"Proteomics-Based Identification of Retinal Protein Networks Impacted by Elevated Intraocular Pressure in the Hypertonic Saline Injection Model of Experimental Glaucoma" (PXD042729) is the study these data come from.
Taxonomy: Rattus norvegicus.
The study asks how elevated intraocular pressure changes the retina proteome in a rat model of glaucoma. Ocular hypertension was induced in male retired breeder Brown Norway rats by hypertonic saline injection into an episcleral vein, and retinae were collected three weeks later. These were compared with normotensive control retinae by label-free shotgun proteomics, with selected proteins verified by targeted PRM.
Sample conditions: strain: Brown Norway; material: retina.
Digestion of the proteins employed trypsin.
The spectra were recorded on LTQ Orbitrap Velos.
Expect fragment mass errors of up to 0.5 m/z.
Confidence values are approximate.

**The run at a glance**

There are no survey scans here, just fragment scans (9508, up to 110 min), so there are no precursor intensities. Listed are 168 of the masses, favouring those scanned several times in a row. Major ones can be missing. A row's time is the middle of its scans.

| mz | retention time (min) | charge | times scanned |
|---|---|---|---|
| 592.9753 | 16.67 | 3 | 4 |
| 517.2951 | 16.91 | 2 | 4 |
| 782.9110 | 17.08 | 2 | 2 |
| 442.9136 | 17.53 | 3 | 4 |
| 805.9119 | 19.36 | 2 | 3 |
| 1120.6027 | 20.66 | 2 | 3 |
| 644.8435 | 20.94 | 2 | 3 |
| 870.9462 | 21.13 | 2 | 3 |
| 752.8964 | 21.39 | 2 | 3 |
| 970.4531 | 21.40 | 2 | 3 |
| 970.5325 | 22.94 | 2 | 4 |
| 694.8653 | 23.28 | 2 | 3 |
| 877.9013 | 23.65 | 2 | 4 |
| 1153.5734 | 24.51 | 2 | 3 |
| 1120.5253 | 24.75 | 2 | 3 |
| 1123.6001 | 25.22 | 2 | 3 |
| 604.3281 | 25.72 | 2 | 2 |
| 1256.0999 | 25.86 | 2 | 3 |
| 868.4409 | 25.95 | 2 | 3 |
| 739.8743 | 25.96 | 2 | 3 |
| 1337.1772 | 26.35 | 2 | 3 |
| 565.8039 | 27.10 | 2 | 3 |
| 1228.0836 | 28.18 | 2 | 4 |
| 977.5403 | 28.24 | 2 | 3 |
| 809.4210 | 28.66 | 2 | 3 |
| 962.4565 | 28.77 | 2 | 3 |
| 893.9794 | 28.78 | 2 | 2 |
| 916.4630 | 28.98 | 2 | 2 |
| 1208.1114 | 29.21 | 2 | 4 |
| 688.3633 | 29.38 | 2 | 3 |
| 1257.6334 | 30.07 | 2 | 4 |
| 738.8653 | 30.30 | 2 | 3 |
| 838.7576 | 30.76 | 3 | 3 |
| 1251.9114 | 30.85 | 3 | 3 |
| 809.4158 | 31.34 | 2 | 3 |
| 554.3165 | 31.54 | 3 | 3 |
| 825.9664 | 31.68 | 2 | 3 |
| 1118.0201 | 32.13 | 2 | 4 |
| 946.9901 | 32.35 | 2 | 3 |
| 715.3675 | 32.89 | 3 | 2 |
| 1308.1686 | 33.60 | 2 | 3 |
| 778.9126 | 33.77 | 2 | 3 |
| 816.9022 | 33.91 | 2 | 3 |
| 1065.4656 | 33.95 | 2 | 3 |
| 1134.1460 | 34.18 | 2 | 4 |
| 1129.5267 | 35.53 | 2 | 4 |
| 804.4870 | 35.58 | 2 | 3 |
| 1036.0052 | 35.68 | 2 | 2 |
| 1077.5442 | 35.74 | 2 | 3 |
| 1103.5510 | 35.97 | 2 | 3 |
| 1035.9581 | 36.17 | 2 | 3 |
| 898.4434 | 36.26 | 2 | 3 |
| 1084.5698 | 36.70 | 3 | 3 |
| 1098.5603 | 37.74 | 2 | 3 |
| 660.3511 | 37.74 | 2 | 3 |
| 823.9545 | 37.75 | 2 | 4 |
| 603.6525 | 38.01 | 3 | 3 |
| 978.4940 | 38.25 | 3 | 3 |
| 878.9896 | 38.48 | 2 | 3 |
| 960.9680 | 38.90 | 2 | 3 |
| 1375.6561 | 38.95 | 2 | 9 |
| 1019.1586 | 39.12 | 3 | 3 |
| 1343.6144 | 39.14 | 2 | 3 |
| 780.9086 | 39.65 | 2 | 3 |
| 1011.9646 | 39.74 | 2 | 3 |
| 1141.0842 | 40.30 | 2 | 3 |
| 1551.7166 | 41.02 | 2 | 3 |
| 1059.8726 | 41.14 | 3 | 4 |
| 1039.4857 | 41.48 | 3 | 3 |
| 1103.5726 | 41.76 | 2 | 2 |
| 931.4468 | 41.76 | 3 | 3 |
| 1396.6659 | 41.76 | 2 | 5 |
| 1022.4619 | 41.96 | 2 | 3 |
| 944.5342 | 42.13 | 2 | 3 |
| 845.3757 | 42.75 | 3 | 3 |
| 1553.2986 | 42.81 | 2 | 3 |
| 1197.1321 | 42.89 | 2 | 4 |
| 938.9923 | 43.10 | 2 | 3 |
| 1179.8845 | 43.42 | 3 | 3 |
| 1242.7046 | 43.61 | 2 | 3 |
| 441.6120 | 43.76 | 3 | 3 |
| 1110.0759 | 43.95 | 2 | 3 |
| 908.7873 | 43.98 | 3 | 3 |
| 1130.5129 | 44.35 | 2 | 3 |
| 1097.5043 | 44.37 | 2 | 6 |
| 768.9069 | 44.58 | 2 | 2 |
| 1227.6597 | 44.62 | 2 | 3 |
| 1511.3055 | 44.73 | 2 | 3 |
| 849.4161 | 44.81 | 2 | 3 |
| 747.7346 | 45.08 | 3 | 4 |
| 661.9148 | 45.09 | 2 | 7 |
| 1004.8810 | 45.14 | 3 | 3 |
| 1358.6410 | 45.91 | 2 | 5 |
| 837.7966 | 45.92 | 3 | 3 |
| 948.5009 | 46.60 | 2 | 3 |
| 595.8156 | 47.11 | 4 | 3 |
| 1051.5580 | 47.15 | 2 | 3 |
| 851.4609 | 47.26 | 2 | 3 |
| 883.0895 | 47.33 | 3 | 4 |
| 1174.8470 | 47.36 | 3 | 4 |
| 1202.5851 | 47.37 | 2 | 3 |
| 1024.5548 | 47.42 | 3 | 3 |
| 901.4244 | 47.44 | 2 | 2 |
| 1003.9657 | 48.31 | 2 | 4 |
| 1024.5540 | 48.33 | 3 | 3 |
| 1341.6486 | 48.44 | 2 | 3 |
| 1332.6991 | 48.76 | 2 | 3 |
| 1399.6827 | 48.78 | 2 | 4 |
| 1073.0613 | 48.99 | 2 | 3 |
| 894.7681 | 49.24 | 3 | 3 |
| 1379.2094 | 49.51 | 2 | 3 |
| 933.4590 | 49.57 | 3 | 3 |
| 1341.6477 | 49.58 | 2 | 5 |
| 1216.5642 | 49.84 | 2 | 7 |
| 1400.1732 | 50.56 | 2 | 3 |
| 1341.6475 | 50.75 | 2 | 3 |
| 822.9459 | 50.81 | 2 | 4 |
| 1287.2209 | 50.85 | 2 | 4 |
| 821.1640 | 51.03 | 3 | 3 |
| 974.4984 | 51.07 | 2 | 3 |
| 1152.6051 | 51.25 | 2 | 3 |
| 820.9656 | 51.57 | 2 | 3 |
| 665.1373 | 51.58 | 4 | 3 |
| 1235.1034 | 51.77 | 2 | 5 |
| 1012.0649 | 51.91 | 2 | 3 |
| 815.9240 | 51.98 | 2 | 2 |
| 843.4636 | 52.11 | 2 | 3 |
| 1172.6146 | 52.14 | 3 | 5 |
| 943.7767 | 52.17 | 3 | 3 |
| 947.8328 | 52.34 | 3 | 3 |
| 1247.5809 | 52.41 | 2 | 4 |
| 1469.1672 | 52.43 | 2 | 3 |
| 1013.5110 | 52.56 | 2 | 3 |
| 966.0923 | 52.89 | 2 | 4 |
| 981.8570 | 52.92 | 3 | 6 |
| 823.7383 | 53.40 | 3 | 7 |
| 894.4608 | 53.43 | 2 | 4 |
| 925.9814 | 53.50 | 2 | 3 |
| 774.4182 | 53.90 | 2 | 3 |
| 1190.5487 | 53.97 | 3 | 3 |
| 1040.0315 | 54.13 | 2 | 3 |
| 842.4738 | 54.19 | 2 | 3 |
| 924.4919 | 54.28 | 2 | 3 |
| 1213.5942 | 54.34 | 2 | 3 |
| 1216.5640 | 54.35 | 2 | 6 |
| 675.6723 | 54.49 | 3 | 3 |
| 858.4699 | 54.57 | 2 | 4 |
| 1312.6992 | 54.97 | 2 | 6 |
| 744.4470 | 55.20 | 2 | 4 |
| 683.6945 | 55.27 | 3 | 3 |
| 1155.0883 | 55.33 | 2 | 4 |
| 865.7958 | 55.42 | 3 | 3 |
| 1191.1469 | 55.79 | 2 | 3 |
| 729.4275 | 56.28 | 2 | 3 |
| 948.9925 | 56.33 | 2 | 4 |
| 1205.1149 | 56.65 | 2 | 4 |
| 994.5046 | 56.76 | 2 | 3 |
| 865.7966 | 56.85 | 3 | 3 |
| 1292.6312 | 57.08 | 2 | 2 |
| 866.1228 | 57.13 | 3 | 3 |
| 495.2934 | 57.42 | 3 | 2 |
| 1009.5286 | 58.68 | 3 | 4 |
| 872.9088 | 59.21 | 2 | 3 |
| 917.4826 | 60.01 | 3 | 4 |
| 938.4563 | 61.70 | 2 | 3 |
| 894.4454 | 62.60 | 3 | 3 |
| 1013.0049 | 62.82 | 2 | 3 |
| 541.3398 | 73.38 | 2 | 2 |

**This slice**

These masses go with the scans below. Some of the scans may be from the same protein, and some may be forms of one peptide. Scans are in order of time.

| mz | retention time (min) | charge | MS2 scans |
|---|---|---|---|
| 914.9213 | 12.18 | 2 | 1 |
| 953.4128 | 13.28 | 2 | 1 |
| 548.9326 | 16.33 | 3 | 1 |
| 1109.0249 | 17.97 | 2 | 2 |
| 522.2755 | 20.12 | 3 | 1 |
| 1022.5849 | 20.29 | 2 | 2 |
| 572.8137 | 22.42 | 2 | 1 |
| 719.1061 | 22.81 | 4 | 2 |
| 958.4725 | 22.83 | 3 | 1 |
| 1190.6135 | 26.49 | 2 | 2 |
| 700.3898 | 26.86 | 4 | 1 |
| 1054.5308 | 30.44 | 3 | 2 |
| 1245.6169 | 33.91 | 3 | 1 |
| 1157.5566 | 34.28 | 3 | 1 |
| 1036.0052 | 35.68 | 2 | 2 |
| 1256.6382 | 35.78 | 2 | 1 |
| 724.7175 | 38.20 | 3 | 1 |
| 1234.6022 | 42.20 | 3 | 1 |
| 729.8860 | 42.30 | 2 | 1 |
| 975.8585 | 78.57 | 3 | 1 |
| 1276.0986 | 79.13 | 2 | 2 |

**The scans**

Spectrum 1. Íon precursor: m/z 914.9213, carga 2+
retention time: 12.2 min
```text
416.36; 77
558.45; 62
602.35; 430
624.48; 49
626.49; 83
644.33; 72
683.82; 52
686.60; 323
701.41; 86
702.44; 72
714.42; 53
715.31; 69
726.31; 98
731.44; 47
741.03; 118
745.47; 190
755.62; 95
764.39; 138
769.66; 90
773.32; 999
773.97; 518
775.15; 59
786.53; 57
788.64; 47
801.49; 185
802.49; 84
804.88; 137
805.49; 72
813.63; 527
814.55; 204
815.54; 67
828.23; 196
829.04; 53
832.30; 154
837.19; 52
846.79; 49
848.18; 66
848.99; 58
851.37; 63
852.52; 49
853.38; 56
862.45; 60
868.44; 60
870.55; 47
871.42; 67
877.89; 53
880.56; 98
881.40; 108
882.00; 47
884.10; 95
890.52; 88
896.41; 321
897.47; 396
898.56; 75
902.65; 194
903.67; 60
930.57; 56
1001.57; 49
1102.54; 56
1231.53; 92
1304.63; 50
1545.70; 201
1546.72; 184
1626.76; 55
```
Assignments: nothing assigned
Assignment: none found

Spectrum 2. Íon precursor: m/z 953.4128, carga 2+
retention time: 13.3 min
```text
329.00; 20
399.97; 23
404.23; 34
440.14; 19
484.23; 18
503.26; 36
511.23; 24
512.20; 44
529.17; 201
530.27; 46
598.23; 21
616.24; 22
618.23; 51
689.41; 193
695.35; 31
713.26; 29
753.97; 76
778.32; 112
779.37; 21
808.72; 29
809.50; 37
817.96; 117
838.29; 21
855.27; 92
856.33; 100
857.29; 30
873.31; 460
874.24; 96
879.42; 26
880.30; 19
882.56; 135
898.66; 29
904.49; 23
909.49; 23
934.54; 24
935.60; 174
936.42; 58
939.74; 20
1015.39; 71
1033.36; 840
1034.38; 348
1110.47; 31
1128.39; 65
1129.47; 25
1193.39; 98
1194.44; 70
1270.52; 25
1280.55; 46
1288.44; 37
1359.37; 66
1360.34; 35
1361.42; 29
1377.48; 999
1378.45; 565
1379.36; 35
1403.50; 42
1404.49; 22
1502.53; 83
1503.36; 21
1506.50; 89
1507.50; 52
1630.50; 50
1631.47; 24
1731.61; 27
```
Assignments: 1377.48 is y12, 1033.36 is y9, 1378.45 is y12 13C, 873.31 is b8, 1034.38 is y9 13C, 529.17 is b5, 689.41 is y12^2, 882.56 is y15^2, 817.96 is y14^2, 778.32 is y6, 856.33 is b8-NH3, 1193.39 is y10, 874.24 is b8 13C, 855.27 is b8-H2O, 1506.50 is y13, 1502.53 is b14, 753.97 is y13^2, 1015.39 is y9-H2O, 1194.44 is y10 13C, 1128.39 is b11, 1507.50 is y13 13C, 618.23 is y5, 1630.50 is b15, 530.27 is b5 13C, 1280.55 is y11, 512.20 is b5-NH3, 1403.50 is b13, 1288.44 is b12, 503.26 is y4, 404.23 is y3, 1110.47 is b11-H2O, 695.35 is b7-H2O, 857.29 is b8-NH3 13C, 713.26 is b7, 1731.61 is b16, 879.42 is y7, 1129.47 is b11 13C, 1270.52 is b12-H2O, 511.23 is b5-H2O, 1631.47 is b15 13C, 399.97 is b4, 1404.49 is b13 13C, 779.37 is y6 13C, 598.23 is a6, 1503.36 is b14 13C
Assignment: AAEQEPSC[+57.0215]PGTC[+57.0215]DVQTR [confident]
Protein: a variant or close relative of Cyclic nucleotide-gated channel beta-1 (Cngb1, A0A8I5ZN27)

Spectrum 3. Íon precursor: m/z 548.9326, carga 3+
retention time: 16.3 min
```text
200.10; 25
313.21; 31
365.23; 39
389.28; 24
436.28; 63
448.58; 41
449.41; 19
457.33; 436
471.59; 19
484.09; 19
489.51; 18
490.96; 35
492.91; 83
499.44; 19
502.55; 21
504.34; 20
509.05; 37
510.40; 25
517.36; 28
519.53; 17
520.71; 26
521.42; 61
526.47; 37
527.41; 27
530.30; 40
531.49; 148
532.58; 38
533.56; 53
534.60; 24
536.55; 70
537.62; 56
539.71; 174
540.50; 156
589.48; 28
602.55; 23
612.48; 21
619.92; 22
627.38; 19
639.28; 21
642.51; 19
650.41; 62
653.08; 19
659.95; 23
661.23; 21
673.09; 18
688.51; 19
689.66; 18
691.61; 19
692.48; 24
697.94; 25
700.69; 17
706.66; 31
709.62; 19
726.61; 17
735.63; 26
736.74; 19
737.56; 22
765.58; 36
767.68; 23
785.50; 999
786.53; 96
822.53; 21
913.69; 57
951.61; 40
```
Assignments: nothing assigned
Assignment: unassigned

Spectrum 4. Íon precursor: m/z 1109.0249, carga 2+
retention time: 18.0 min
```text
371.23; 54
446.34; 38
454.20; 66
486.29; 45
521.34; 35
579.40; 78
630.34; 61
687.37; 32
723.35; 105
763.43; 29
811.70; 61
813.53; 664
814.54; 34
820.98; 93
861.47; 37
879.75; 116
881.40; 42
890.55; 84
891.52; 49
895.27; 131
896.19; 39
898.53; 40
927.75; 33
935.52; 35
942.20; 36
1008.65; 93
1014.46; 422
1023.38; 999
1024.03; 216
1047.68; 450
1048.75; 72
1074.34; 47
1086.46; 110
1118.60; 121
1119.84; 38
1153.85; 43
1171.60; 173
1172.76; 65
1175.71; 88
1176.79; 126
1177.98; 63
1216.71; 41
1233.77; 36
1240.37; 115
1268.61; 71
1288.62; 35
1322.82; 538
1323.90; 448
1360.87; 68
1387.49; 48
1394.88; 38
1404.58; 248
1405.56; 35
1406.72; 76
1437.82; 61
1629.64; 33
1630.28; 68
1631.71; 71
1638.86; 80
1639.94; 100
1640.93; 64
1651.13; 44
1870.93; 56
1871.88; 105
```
Assignments: 1023.38 is y18^2, 813.53 is y7, 1322.82 is y12, 1047.68 is y9, 1323.90 is y12 13C, 1014.46 is a9, 1404.58 is b13, 895.27 is b8, 1118.60 is y10, 1639.94 is y15 13C, 1175.71 is y11, 1638.86 is y15, 579.40 is b5, 1048.75 is y9 13C, 1437.82 is y13, 1387.49 is b13-NH3, 896.19 is b8 13C, 446.34 is b4-H2O, 1405.56 is b13 13C, 814.54 is y7 13C, 1629.64 is b15, 763.43 is b7-NH3
Assignment: GDYKDNSDFGAPHPQVQSVR [fairly confident]
Protein: Beta-crystallin B2 (Crybb2, P62697)

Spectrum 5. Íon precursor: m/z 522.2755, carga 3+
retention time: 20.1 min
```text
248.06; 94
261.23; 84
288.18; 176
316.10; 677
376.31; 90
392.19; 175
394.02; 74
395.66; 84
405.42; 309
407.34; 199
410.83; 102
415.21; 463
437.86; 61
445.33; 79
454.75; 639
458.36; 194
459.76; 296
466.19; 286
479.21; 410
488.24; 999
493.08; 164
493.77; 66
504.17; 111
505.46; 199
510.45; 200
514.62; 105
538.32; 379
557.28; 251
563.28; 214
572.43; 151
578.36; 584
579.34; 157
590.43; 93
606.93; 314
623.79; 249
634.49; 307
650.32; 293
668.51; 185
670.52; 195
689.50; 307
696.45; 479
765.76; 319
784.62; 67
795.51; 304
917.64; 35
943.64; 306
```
Assignments: nothing assigned
Assignment: unassigned

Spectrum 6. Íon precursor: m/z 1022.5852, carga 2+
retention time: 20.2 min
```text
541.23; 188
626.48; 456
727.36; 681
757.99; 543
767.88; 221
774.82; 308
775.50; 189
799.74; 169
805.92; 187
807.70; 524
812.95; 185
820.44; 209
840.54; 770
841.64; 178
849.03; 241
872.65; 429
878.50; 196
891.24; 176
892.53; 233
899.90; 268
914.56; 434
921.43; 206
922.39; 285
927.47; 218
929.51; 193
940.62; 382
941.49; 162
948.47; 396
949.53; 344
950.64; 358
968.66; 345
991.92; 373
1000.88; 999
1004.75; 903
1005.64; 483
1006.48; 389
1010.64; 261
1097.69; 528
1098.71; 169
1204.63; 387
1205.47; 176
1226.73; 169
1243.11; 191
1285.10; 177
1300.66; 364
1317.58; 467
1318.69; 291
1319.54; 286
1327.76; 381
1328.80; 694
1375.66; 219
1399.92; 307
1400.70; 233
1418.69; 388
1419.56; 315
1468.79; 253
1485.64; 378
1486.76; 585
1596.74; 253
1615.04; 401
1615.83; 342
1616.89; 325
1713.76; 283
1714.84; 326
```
Assignments: 840.54 is y8, 727.36 is y7, 1097.69 is y10, 1317.58 is b12, 626.48 is y6, 1615.04 is y15 or b15, 1418.69 is b13, 1204.63 is b11, 1327.76 is y12, 1485.64 is y14, 968.66 is y9, 1714.84 is b16 13C, 1419.56 is b13 13C, 1318.69 is b12 13C, 1713.76 is b16, 1468.79 is y14-NH3, 1596.74 is b15-H2O or y15-H2O, 921.43 is y17^2, 929.51 is b9-H2O, 541.23 is b5-H2O, 841.64 is y8 13C, 1205.47 is b11 13C, 1226.73 is y11, 1098.71 is y10 13C
Assignment: TTVKESATEEKLTPVVLAK [confident]
Protein: Dynactin subunit 2 (Dctn2, Q6AYH5)

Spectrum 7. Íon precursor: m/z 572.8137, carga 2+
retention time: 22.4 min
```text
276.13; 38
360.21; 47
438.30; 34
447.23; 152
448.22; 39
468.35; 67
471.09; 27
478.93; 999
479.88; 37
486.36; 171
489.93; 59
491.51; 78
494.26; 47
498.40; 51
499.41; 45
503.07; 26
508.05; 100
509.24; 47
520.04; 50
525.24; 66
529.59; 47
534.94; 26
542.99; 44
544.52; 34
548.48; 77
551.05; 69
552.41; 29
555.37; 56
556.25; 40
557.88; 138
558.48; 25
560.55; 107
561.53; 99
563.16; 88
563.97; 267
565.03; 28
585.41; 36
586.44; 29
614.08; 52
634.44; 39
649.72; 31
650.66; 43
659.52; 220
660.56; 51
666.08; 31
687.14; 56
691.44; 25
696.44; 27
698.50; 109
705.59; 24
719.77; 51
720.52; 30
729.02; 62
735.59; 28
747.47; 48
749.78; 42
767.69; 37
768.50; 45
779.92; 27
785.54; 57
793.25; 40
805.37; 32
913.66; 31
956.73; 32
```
Assignments: 478.93 is y9^2, 563.97 is prec-H2O^2, 659.52 is y6, 486.36 is b5, 447.23 is y4, 698.50 is b7, 560.55 is y5, 468.35 is b5-H2O, 785.54 is b8, 660.56 is y6 13C, 360.21 is y3, 448.22 is y4 13C, 585.41 is b6, 956.73 is y9, 913.66 is b9
Assignment: GMPTVVISQGR [confident]
Protein: Dihydropyrimidinase-related protein 4 (Dpysl4, Q62951)

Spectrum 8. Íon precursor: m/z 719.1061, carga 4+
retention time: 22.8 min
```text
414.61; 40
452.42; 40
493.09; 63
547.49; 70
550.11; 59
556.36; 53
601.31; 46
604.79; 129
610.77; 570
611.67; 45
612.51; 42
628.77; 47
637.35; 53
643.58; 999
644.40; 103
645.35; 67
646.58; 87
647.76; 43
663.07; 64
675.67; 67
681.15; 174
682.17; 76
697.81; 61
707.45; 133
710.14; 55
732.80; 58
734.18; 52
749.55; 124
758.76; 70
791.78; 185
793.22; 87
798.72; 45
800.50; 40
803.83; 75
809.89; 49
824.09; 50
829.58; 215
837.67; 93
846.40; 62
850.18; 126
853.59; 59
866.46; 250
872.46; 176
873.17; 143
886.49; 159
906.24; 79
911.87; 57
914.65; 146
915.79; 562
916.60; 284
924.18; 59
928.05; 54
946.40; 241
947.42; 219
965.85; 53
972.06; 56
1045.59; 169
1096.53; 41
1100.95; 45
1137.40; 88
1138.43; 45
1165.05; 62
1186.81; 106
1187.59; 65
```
Assignments: 643.58 is y17^3, 610.77 is y16^3, 915.79 is y24^3, 866.46 is y15^2, 946.40 is b8, 791.78 is y21^3, 872.46 is y23^3, 681.15 is y12^2, 1045.59 is b9, 914.65 is y8-H2O or y16^2, 749.55 is y13^2, 1186.81 is y21^2, 1137.40 is y20^2, 793.22 is b14^2, 547.49 is y5, 601.31 is b5
Assignment: KMEIVDDDVPSFHAHGYQEKVSSVR [confident]
Protein: Beta-crystallin B2 (Crybb2, P62697)

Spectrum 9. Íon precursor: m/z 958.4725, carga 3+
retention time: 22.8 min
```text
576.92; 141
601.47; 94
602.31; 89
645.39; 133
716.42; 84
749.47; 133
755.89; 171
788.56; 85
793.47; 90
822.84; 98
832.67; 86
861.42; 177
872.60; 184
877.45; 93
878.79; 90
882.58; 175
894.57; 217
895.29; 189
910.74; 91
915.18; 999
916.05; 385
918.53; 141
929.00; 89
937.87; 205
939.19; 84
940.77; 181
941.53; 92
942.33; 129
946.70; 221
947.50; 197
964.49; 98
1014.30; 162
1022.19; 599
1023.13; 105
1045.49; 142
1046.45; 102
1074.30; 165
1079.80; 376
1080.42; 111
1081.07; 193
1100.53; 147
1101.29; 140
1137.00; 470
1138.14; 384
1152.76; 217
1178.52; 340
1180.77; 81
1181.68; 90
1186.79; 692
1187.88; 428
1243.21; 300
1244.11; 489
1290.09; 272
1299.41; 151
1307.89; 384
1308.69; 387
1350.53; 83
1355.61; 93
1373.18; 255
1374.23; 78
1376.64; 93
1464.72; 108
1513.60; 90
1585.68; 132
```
Same neutral mass as scan 8, at another charge and at about the same time. The peaks in common include scan 8's b5, b8, y20^2 and y21^2.
Assignments: 915.18 is y16^2, 1186.79 is y21^2, 1022.19 is y18^2, 1137.00 is y20^2, 1307.89 is y23^2, 1079.80 is y19^2, 1243.21 is y22^2, 1290.09 is y11, 946.70 is b8, 1152.76 is y10, 601.47 is b5, 716.42 is b6, 1350.53 is b24^2
Assignment: KMEIVDDDVPSFHAHGYQEKVSSVR [confident]
Protein: Beta-crystallin B2 (Crybb2, P62697)

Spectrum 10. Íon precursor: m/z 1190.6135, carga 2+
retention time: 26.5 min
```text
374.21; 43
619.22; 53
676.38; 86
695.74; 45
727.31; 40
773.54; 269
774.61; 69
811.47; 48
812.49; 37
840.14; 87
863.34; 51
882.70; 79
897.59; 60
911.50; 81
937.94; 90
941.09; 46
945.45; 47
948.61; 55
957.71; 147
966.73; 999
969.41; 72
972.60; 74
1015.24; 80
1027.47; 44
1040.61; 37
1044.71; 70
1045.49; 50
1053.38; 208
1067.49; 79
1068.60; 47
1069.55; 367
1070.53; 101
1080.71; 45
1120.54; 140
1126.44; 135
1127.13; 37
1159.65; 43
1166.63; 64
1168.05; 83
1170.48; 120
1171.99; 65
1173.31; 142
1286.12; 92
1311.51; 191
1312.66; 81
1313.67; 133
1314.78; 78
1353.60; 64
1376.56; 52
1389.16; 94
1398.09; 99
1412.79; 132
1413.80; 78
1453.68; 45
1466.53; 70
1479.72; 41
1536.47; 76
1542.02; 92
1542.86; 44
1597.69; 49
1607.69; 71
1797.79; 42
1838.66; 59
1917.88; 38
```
Assignments: 966.73 is y19^2, 1069.55 is y11, 773.54 is y8, 1311.51 is b12, 957.71 is y19-H2O^2, 1313.67 is y13, 1412.79 is y14, 1170.48 is a11, 1070.53 is y11 13C, 1542.02 is y15, 937.94 is y18^2, 840.14 is y16^2, 676.38 is y7, 1312.66 is b12 13C, 1067.49 is b10, 1314.78 is y13 13C, 1413.80 is y14 13C, 972.60 is y10, 1607.69 is b15, 774.61 is y8 13C, 619.22 is y6, 811.47 is a8, 1068.60 is b10 13C, 1542.86 is y15 13C, 374.21 is y3, 1479.72 is b14
Assignment: GLYDGPVHEVMLPAKPGSGTQAR [confident]
Protein: Dihydropyrimidinase-related protein 4 (Dpysl4, Q62951)

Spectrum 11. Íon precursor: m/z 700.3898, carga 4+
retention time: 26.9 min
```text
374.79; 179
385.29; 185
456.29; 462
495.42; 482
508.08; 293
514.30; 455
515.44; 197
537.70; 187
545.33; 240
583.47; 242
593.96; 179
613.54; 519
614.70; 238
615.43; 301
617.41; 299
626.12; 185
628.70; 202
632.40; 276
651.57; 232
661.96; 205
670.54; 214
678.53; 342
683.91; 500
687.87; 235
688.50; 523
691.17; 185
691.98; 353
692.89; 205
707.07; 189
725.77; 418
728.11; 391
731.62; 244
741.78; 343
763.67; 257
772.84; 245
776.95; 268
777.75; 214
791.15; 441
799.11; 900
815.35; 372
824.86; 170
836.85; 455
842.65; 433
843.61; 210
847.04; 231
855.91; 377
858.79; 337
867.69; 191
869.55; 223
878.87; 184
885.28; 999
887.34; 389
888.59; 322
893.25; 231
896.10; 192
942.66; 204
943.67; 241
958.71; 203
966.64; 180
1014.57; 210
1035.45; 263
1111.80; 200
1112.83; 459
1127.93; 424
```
Assignments: 836.85 is y15^2, 791.15 is b14^2, 887.34 is y8, 855.91 is b15^2, 741.78 is b13^2, 617.41 is y5, 508.08 is b9^2, 772.84 is y14^2, 731.62 is y6, 545.33 is y10^2, 893.25 is y16^2, 869.55 is y8-H2O, 1014.57 is b9, 628.70 is b11^2, 896.10 is y24^3, 867.69 is b8, 966.64 is y17^2
Assignment: ILRPGGC[+57.0215]LFLKEPVETTGVNNDKIK [confident]
Protein: Anamorsin (Ciapin1, Q5XID1)

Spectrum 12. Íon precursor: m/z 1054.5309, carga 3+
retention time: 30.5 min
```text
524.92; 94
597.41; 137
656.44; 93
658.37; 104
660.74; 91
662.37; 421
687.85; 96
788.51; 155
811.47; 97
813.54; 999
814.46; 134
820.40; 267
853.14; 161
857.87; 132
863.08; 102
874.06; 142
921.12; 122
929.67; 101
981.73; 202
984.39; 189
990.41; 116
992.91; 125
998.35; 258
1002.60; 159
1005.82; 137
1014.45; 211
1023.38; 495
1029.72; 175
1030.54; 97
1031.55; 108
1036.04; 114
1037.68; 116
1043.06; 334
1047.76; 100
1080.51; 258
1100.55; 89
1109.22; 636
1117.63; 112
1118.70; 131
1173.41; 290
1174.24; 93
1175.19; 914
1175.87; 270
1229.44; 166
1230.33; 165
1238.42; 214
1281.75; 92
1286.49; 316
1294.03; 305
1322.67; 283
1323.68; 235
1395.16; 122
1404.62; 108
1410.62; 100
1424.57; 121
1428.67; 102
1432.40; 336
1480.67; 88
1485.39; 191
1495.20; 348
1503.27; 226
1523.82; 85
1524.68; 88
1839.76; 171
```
Against scan 4, the neutral mass is about 944.54 Da heavier. Recurring here: that scan's y7, y9, y10, y12 and y18^2. Moved by the same mass: scan 4's b5 to 1523.82 (b13 here), b8 to 1839.76 (b16 here).
Assignments: 813.54 is y7, 1175.19 is b21^2, 1109.22 is y20^2, 1023.38 is y18^2, 1432.40 is y25^2, 1294.03 is y23^2, 1173.41 is y21^2, 1322.67 is y12, 820.40 is y15^2, 1080.51 is y19^2, 1323.68 is y12 13C, 1485.39 is b27-H2O^2, 1839.76 is b16, 1002.60 is b9, 814.46 is y7 13C, 1118.70 is y10, 1117.63 is b10, 863.08 is b15^2, 1047.76 is y9, 1524.68 is y14, 1523.82 is b13
Assignment: GLQYLLEKGDYKDNSDFGAPHPQVQSVR [confident]
Protein: Beta-crystallin B2 (Crybb2, P62697)

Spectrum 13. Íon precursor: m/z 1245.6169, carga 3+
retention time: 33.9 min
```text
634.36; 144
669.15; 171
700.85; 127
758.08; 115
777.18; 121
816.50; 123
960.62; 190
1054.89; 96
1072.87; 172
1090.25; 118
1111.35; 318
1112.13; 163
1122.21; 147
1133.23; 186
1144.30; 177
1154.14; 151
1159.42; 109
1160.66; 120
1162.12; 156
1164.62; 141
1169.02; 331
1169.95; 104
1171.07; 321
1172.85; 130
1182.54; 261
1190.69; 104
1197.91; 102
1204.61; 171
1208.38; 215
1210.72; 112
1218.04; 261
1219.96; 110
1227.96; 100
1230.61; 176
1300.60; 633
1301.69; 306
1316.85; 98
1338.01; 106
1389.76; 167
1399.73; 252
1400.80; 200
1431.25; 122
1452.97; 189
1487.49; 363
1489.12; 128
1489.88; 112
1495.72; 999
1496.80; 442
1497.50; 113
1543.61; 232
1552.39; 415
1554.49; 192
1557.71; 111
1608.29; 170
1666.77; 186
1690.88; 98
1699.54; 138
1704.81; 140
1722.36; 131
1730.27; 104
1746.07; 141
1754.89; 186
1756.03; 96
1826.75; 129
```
Assignments: 1300.60 is y11, 1552.39 is y27^2, 1487.49 is b26^2, 1169.02 is b20^2, 1111.35 is b19^2 or b29^3, 1301.69 is y11 13C, 1218.04 is b21^2, 1399.73 is y12, 1400.80 is y12 13C, 1666.77 is b29^2, 1754.89 is y30^2, 1389.76 is y24^2, 1154.14 is b30^3, 758.08 is y13^2, 1730.27 is b30^2
Assignment: IILYENPNFTGKKMEIVDDDVPSFHAHGYQEK [fairly confident]
Protein: Beta-crystallin B2 (Crybb2, P62697)

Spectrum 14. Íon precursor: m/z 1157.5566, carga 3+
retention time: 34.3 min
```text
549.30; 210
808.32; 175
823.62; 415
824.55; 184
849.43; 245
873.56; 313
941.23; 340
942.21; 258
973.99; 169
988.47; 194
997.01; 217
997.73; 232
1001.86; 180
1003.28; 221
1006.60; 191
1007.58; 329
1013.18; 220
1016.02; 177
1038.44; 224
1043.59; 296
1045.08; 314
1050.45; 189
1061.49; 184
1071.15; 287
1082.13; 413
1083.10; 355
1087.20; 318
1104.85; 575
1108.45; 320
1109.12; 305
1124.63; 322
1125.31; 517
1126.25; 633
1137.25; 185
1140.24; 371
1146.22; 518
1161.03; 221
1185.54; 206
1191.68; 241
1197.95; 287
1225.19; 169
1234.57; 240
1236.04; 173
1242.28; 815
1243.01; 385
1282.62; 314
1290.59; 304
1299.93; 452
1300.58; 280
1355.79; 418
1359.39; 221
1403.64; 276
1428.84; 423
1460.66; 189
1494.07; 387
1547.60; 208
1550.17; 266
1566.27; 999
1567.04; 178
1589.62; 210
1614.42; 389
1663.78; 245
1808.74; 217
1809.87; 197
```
Assignments: 1566.27 is y27^2, 1242.28 is y22^2, 1104.85 is y20^2, 1299.93 is y23^2, 1082.13 is y28^3, 1007.58 is y18^2, 873.56 is b7, 1109.12 is b29^3, 1403.64 is y12, 1663.78 is b14-H2O, 1003.28 is b26^3, 997.01 is b17-H2O^2, 1547.60 is y14, 988.47 is b8, 1460.66 is y13, 808.32 is b21^3
Assignment: IIIFEQEN[+0.9840]FQGHSHELSGPC[+57.0215]PNLKETGMEK [leaning]; else IIIFEQENFQ[+0.9840]GHSHELSGPC[+57.0215]PNLKETGMEK [doubtful]
Protein: Beta-crystallin B2 (Crybb2, P62697)

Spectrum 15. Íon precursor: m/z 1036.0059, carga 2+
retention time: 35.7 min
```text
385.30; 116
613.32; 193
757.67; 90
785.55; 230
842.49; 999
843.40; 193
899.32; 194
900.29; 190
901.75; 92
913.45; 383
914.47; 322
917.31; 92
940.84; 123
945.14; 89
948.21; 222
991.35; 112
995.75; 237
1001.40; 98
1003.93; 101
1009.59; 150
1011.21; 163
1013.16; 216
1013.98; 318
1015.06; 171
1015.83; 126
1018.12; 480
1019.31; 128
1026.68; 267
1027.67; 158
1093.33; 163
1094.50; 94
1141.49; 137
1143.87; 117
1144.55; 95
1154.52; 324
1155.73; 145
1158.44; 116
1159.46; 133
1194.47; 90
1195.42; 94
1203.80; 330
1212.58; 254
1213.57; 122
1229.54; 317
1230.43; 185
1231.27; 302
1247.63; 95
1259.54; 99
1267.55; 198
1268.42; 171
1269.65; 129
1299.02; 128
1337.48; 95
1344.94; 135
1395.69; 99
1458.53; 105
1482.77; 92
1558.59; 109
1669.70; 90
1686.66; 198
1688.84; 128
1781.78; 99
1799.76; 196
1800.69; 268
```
Assignments: 842.49 is y8, 913.45 is y9, 1154.52 is y11, 1229.54 is b11, 1800.69 is b17 13C, 1026.68 is y10, 1212.58 is b11-NH3, 785.55 is y7, 1686.66 is b16, 1267.55 is y12, 1799.76 is b17, 899.32 is b8-H2O, 843.40 is y8 13C, 613.32 is y5, 1230.43 is b11 13C, 1268.42 is y12 13C, 1027.67 is y10 13C, 1009.59 is y10-NH3, 1141.49 is b10-NH3, 1213.57 is b11-NH3 13C, 1158.44 is b10, 385.30 is y3, 1458.53 is b14, 1395.69 is y13, 1781.78 is b17-H2O, 917.31 is b8, 1482.77 is y14, 1669.70 is b16-NH3
Assignment: NETDESQIQLAGGDVELPR [confident]
Protein: Complexin 3 (Cplx3, D4ABY0)

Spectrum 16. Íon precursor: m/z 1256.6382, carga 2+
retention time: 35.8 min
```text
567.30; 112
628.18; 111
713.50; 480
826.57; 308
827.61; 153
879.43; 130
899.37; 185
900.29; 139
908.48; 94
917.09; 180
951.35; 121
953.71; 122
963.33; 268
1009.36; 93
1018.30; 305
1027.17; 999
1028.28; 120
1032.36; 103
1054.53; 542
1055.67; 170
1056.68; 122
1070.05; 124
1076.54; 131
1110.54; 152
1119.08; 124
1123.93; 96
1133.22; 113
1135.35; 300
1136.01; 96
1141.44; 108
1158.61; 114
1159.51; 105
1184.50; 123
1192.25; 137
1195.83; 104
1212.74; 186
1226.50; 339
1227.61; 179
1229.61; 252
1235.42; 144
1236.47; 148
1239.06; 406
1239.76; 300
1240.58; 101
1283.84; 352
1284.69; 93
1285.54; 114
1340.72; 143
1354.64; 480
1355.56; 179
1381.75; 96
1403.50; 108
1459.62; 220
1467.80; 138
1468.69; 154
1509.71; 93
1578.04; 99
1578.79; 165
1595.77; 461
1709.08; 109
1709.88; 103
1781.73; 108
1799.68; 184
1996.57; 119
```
Against scan 15, the neutral mass is about 441.26 Da heavier. Shared peaks include scan 15's b8, b10, b11 and b17. Shifted by that mass: that scan's y3 to 826.57 (y7 here), y5 to 1054.53 (y9 here), y7 to 1226.50 (y11 here), y8 to 1283.84 (y12 here), y9 to 1354.64 (y13 here).
Assignments: 1027.17 is y19^2 or b19^2, 1054.53 is y9, 713.50 is y6, 1354.64 is y13, 1595.77 is y15, 1283.84 is y12, 1226.50 is y11, 826.57 is y7, 1135.35 is y21^2, 1229.61 is b11, 899.37 is b8-H2O, 1799.68 is b17, 917.09 is b8, 1227.61 is y11 13C, 1355.56 is y13 13C, 1055.67 is y9 13C, 1578.79 is y15-NH3, 1468.69 is y14 13C, 827.61 is y7 13C, 1467.80 is y14, 1158.61 is b10, 1709.08 is y16, 1141.44 is b10-NH3, 1781.73 is b17-H2O, 1159.51 is b10 13C, 1709.88 is y16 13C, 1284.69 is y12 13C
Assignment: NETDESQIQLAGGDVELPRELAK [confident]
Protein: Complexin 3 (Cplx3, D4ABY0)

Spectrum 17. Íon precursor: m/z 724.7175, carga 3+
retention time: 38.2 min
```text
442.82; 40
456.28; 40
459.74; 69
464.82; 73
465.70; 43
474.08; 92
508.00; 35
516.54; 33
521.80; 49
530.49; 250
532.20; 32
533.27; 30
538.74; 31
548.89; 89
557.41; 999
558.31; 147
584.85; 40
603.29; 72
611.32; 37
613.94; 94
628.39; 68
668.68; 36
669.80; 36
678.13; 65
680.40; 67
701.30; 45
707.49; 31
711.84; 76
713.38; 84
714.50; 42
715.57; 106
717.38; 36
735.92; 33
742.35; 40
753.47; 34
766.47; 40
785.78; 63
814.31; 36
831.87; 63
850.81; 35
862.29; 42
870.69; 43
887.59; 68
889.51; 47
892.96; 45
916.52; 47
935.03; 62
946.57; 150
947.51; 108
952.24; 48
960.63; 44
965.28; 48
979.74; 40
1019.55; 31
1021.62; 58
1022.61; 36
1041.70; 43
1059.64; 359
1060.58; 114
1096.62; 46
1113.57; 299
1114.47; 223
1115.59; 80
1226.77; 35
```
Assignments: 557.41 is y10^2, 1059.64 is b10, 1113.57 is y10, 530.49 is b10^2, 1114.47 is y10 13C, 946.57 is b9, 1060.58 is b10 13C, 947.51 is b9 13C, 613.94 is y11^2, 474.08 is b9^2, 603.29 is y5, 887.59 is y8, 935.03 is b18^2, 717.38 is y6, 1226.77 is y11
Assignment: AVGKDNFTLIPEGINGIEER [fairly confident]
Protein: Dihydropyrimidinase-related protein 4 (Dpysl4, Q62951)

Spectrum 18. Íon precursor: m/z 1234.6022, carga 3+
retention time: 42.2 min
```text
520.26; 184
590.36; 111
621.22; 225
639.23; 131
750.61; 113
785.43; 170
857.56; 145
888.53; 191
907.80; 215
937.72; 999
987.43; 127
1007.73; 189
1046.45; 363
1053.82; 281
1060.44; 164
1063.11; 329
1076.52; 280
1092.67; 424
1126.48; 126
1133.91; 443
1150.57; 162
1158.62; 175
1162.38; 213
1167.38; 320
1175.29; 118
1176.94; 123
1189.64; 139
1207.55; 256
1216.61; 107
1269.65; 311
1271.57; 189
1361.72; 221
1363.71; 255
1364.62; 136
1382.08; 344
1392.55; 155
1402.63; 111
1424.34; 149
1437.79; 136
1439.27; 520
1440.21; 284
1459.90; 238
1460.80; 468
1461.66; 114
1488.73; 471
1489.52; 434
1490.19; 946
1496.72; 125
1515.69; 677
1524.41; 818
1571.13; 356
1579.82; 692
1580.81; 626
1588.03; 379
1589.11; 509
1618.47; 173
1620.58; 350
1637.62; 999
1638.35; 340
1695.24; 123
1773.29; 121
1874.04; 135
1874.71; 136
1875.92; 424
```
Assignments: 937.72 is y15^2, 1637.62 is y28^2, 1524.41 is y26^2, 1488.73 is y25^2, 1588.03 is y27^2, 1207.55 is b23-NH3^2 or b23-H2O^2, 621.22 is y5, 1271.57 is y10, 857.56 is b17^2 or y14^2, 1874.04 is y15, 1496.72 is b15-H2O, 1176.94 is b32^3, 1402.63 is y23-H2O^2
Assignment: AGSVLVQAGPWVGYEQAN[+0.9840]C[+57.0215]KGEQFVFEKGEYPR [leaning]; else AGSVLVQAGPWVGYEQ[+0.9840]ANC[+57.0215]KGEQFVFEKGEYPR [doubtful]; else AGSVLVQAGPWVGYEQANC[+57.0215]KGEQ[+0.9840]FVFEKGEYPR [doubtful]
Protein: Beta-crystallin B2 (Crybb2, P62697)

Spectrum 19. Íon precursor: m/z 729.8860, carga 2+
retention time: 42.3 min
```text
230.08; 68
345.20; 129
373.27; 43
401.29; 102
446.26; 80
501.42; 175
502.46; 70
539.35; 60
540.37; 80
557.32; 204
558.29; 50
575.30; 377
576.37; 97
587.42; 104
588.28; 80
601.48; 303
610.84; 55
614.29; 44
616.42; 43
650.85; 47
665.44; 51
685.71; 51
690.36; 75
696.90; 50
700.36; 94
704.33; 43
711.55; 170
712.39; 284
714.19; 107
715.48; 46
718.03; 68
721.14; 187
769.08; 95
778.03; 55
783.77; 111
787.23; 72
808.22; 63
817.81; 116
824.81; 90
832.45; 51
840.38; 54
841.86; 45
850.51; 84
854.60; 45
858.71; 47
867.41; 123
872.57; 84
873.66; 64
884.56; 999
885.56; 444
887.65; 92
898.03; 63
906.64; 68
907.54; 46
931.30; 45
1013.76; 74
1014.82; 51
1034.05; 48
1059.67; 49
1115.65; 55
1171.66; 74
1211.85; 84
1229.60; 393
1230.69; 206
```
Assignments: 884.56 is y7, 885.56 is y7 13C, 1229.60 is y10, 575.30 is b5, 1230.69 is y10 13C, 557.32 is b5-H2O, 721.14 is prec-H2O^2, 345.20 is b3, 587.42 is y4, 401.29 is y3, 576.37 is b5 13C, 700.36 is y5, 446.26 is b4, 1171.66 is b10, 230.08 is b2
Assignment: TQDTEPSLWLLR [confident]
Protein: Cyclic nucleotide-gated channel beta-1 (Cngb1, A0A8I5ZN27)

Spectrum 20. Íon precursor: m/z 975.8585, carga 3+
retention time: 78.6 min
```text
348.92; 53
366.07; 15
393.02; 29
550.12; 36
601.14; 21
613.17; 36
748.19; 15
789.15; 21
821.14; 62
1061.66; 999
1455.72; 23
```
Assignments: 1061.66 is y9
Assignment: SLPLQPGIYIPEGDTDAPEKFRGLGVR [tentative]
Protein: X-prolyl aminopeptidase 3 (Xpnpep3, A0A8I6GA16), if the peptide is right

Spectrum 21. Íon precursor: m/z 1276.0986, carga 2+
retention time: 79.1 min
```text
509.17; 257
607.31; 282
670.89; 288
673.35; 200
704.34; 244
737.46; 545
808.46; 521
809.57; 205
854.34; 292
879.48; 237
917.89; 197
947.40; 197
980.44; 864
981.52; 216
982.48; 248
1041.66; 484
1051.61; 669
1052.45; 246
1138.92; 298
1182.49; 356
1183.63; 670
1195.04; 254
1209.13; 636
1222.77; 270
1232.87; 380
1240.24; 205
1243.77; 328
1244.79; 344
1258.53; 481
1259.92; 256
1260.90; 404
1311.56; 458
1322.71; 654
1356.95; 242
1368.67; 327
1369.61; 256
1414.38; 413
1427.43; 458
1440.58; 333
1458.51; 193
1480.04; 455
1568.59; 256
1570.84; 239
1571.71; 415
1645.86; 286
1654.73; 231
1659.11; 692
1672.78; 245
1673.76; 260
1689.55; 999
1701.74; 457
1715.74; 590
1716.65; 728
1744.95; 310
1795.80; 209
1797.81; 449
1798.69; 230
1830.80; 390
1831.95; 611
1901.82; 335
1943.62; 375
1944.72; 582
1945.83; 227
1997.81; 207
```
Assignments: nothing assigned
Assignment: not identified

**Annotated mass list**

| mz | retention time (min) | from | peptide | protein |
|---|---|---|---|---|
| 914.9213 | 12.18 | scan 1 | unlabelled | - |
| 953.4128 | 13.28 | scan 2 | AAEQEPSC[+57.0215]PGTC[+57.0215]DVQTR | a variant or close relative of Cngb1 |
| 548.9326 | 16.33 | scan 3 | unlabelled | - |
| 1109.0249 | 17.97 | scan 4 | GDYKDNSDFGAPHPQVQSVR | Crybb2 |
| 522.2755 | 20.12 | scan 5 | unlabelled | - |
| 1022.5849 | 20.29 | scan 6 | TTVKESATEEKLTPVVLAK | Dctn2 |
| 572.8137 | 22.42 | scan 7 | GMPTVVISQGR | Dpysl4 |
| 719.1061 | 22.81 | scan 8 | KMEIVDDDVPSFHAHGYQEKVSSVR | Crybb2 |
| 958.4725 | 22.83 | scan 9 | KMEIVDDDVPSFHAHGYQEKVSSVR | Crybb2 |
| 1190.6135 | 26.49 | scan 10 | GLYDGPVHEVMLPAKPGSGTQAR | Dpysl4 |
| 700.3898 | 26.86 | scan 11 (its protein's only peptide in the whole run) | ILRPGGC[+57.0215]LFLKEPVETTGVNNDKIK | Ciapin1 (rests on one peptide) |
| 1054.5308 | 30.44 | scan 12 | GLQYLLEKGDYKDNSDFGAPHPQVQSVR | Crybb2 |
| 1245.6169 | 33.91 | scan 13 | IILYENPNFTGKKMEIVDDDVPSFHAHGYQEK | Crybb2 |
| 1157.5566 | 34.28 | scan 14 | IIIFEQEN[+0.9840]FQGHSHELSGPC[+57.0215]PNLKETGMEK (site uncertain) | Crybb2 |
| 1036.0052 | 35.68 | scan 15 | NETDESQIQLAGGDVELPR | Cplx3 |
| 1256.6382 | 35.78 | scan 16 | NETDESQIQLAGGDVELPRELAK | Cplx3 |
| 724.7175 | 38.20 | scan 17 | AVGKDNFTLIPEGINGIEER | Dpysl4 |
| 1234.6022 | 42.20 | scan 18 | AGSVLVQAGPWVGYEQAN[+0.9840]C[+57.0215]KGEQFVFEKGEYPR (site uncertain) | Crybb2 |
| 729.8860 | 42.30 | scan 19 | TQDTEPSLWLLR | Cngb1 |
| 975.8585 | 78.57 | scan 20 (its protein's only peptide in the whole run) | SLPLQPGIYIPEGDTDAPEKFRGLGVR (uncertain) | Xpnpep3, if the peptide is right (rests on one peptide) |
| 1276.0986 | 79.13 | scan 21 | unlabelled | - |

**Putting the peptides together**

- Scans 2 and 19: 2 peptides of Cyclic nucleotide-gated channel beta-1 (Cngb1, A0A8I5ZN27) or of its close relatives.
- Scans 4, 8, 9, 12, 13, 14 and 18: 6 peptides of Beta-crystallin B2 (Crybb2, P62697). These scans cover residues 19-81, 109-145 and 161-188 of its 205 residues.
- Scans 7, 10 and 17: 3 peptides of Dihydropyrimidinase-related protein 4 (Dpysl4, Q62951). These scans cover residues 334-353, 433-443 and 489-511 of its 564 residues.
- Scans 15 and 16: 2 peptides of Complexin 3 (Cplx3, D4ABY0). These scans cover residues 85-107 of its 158 residues.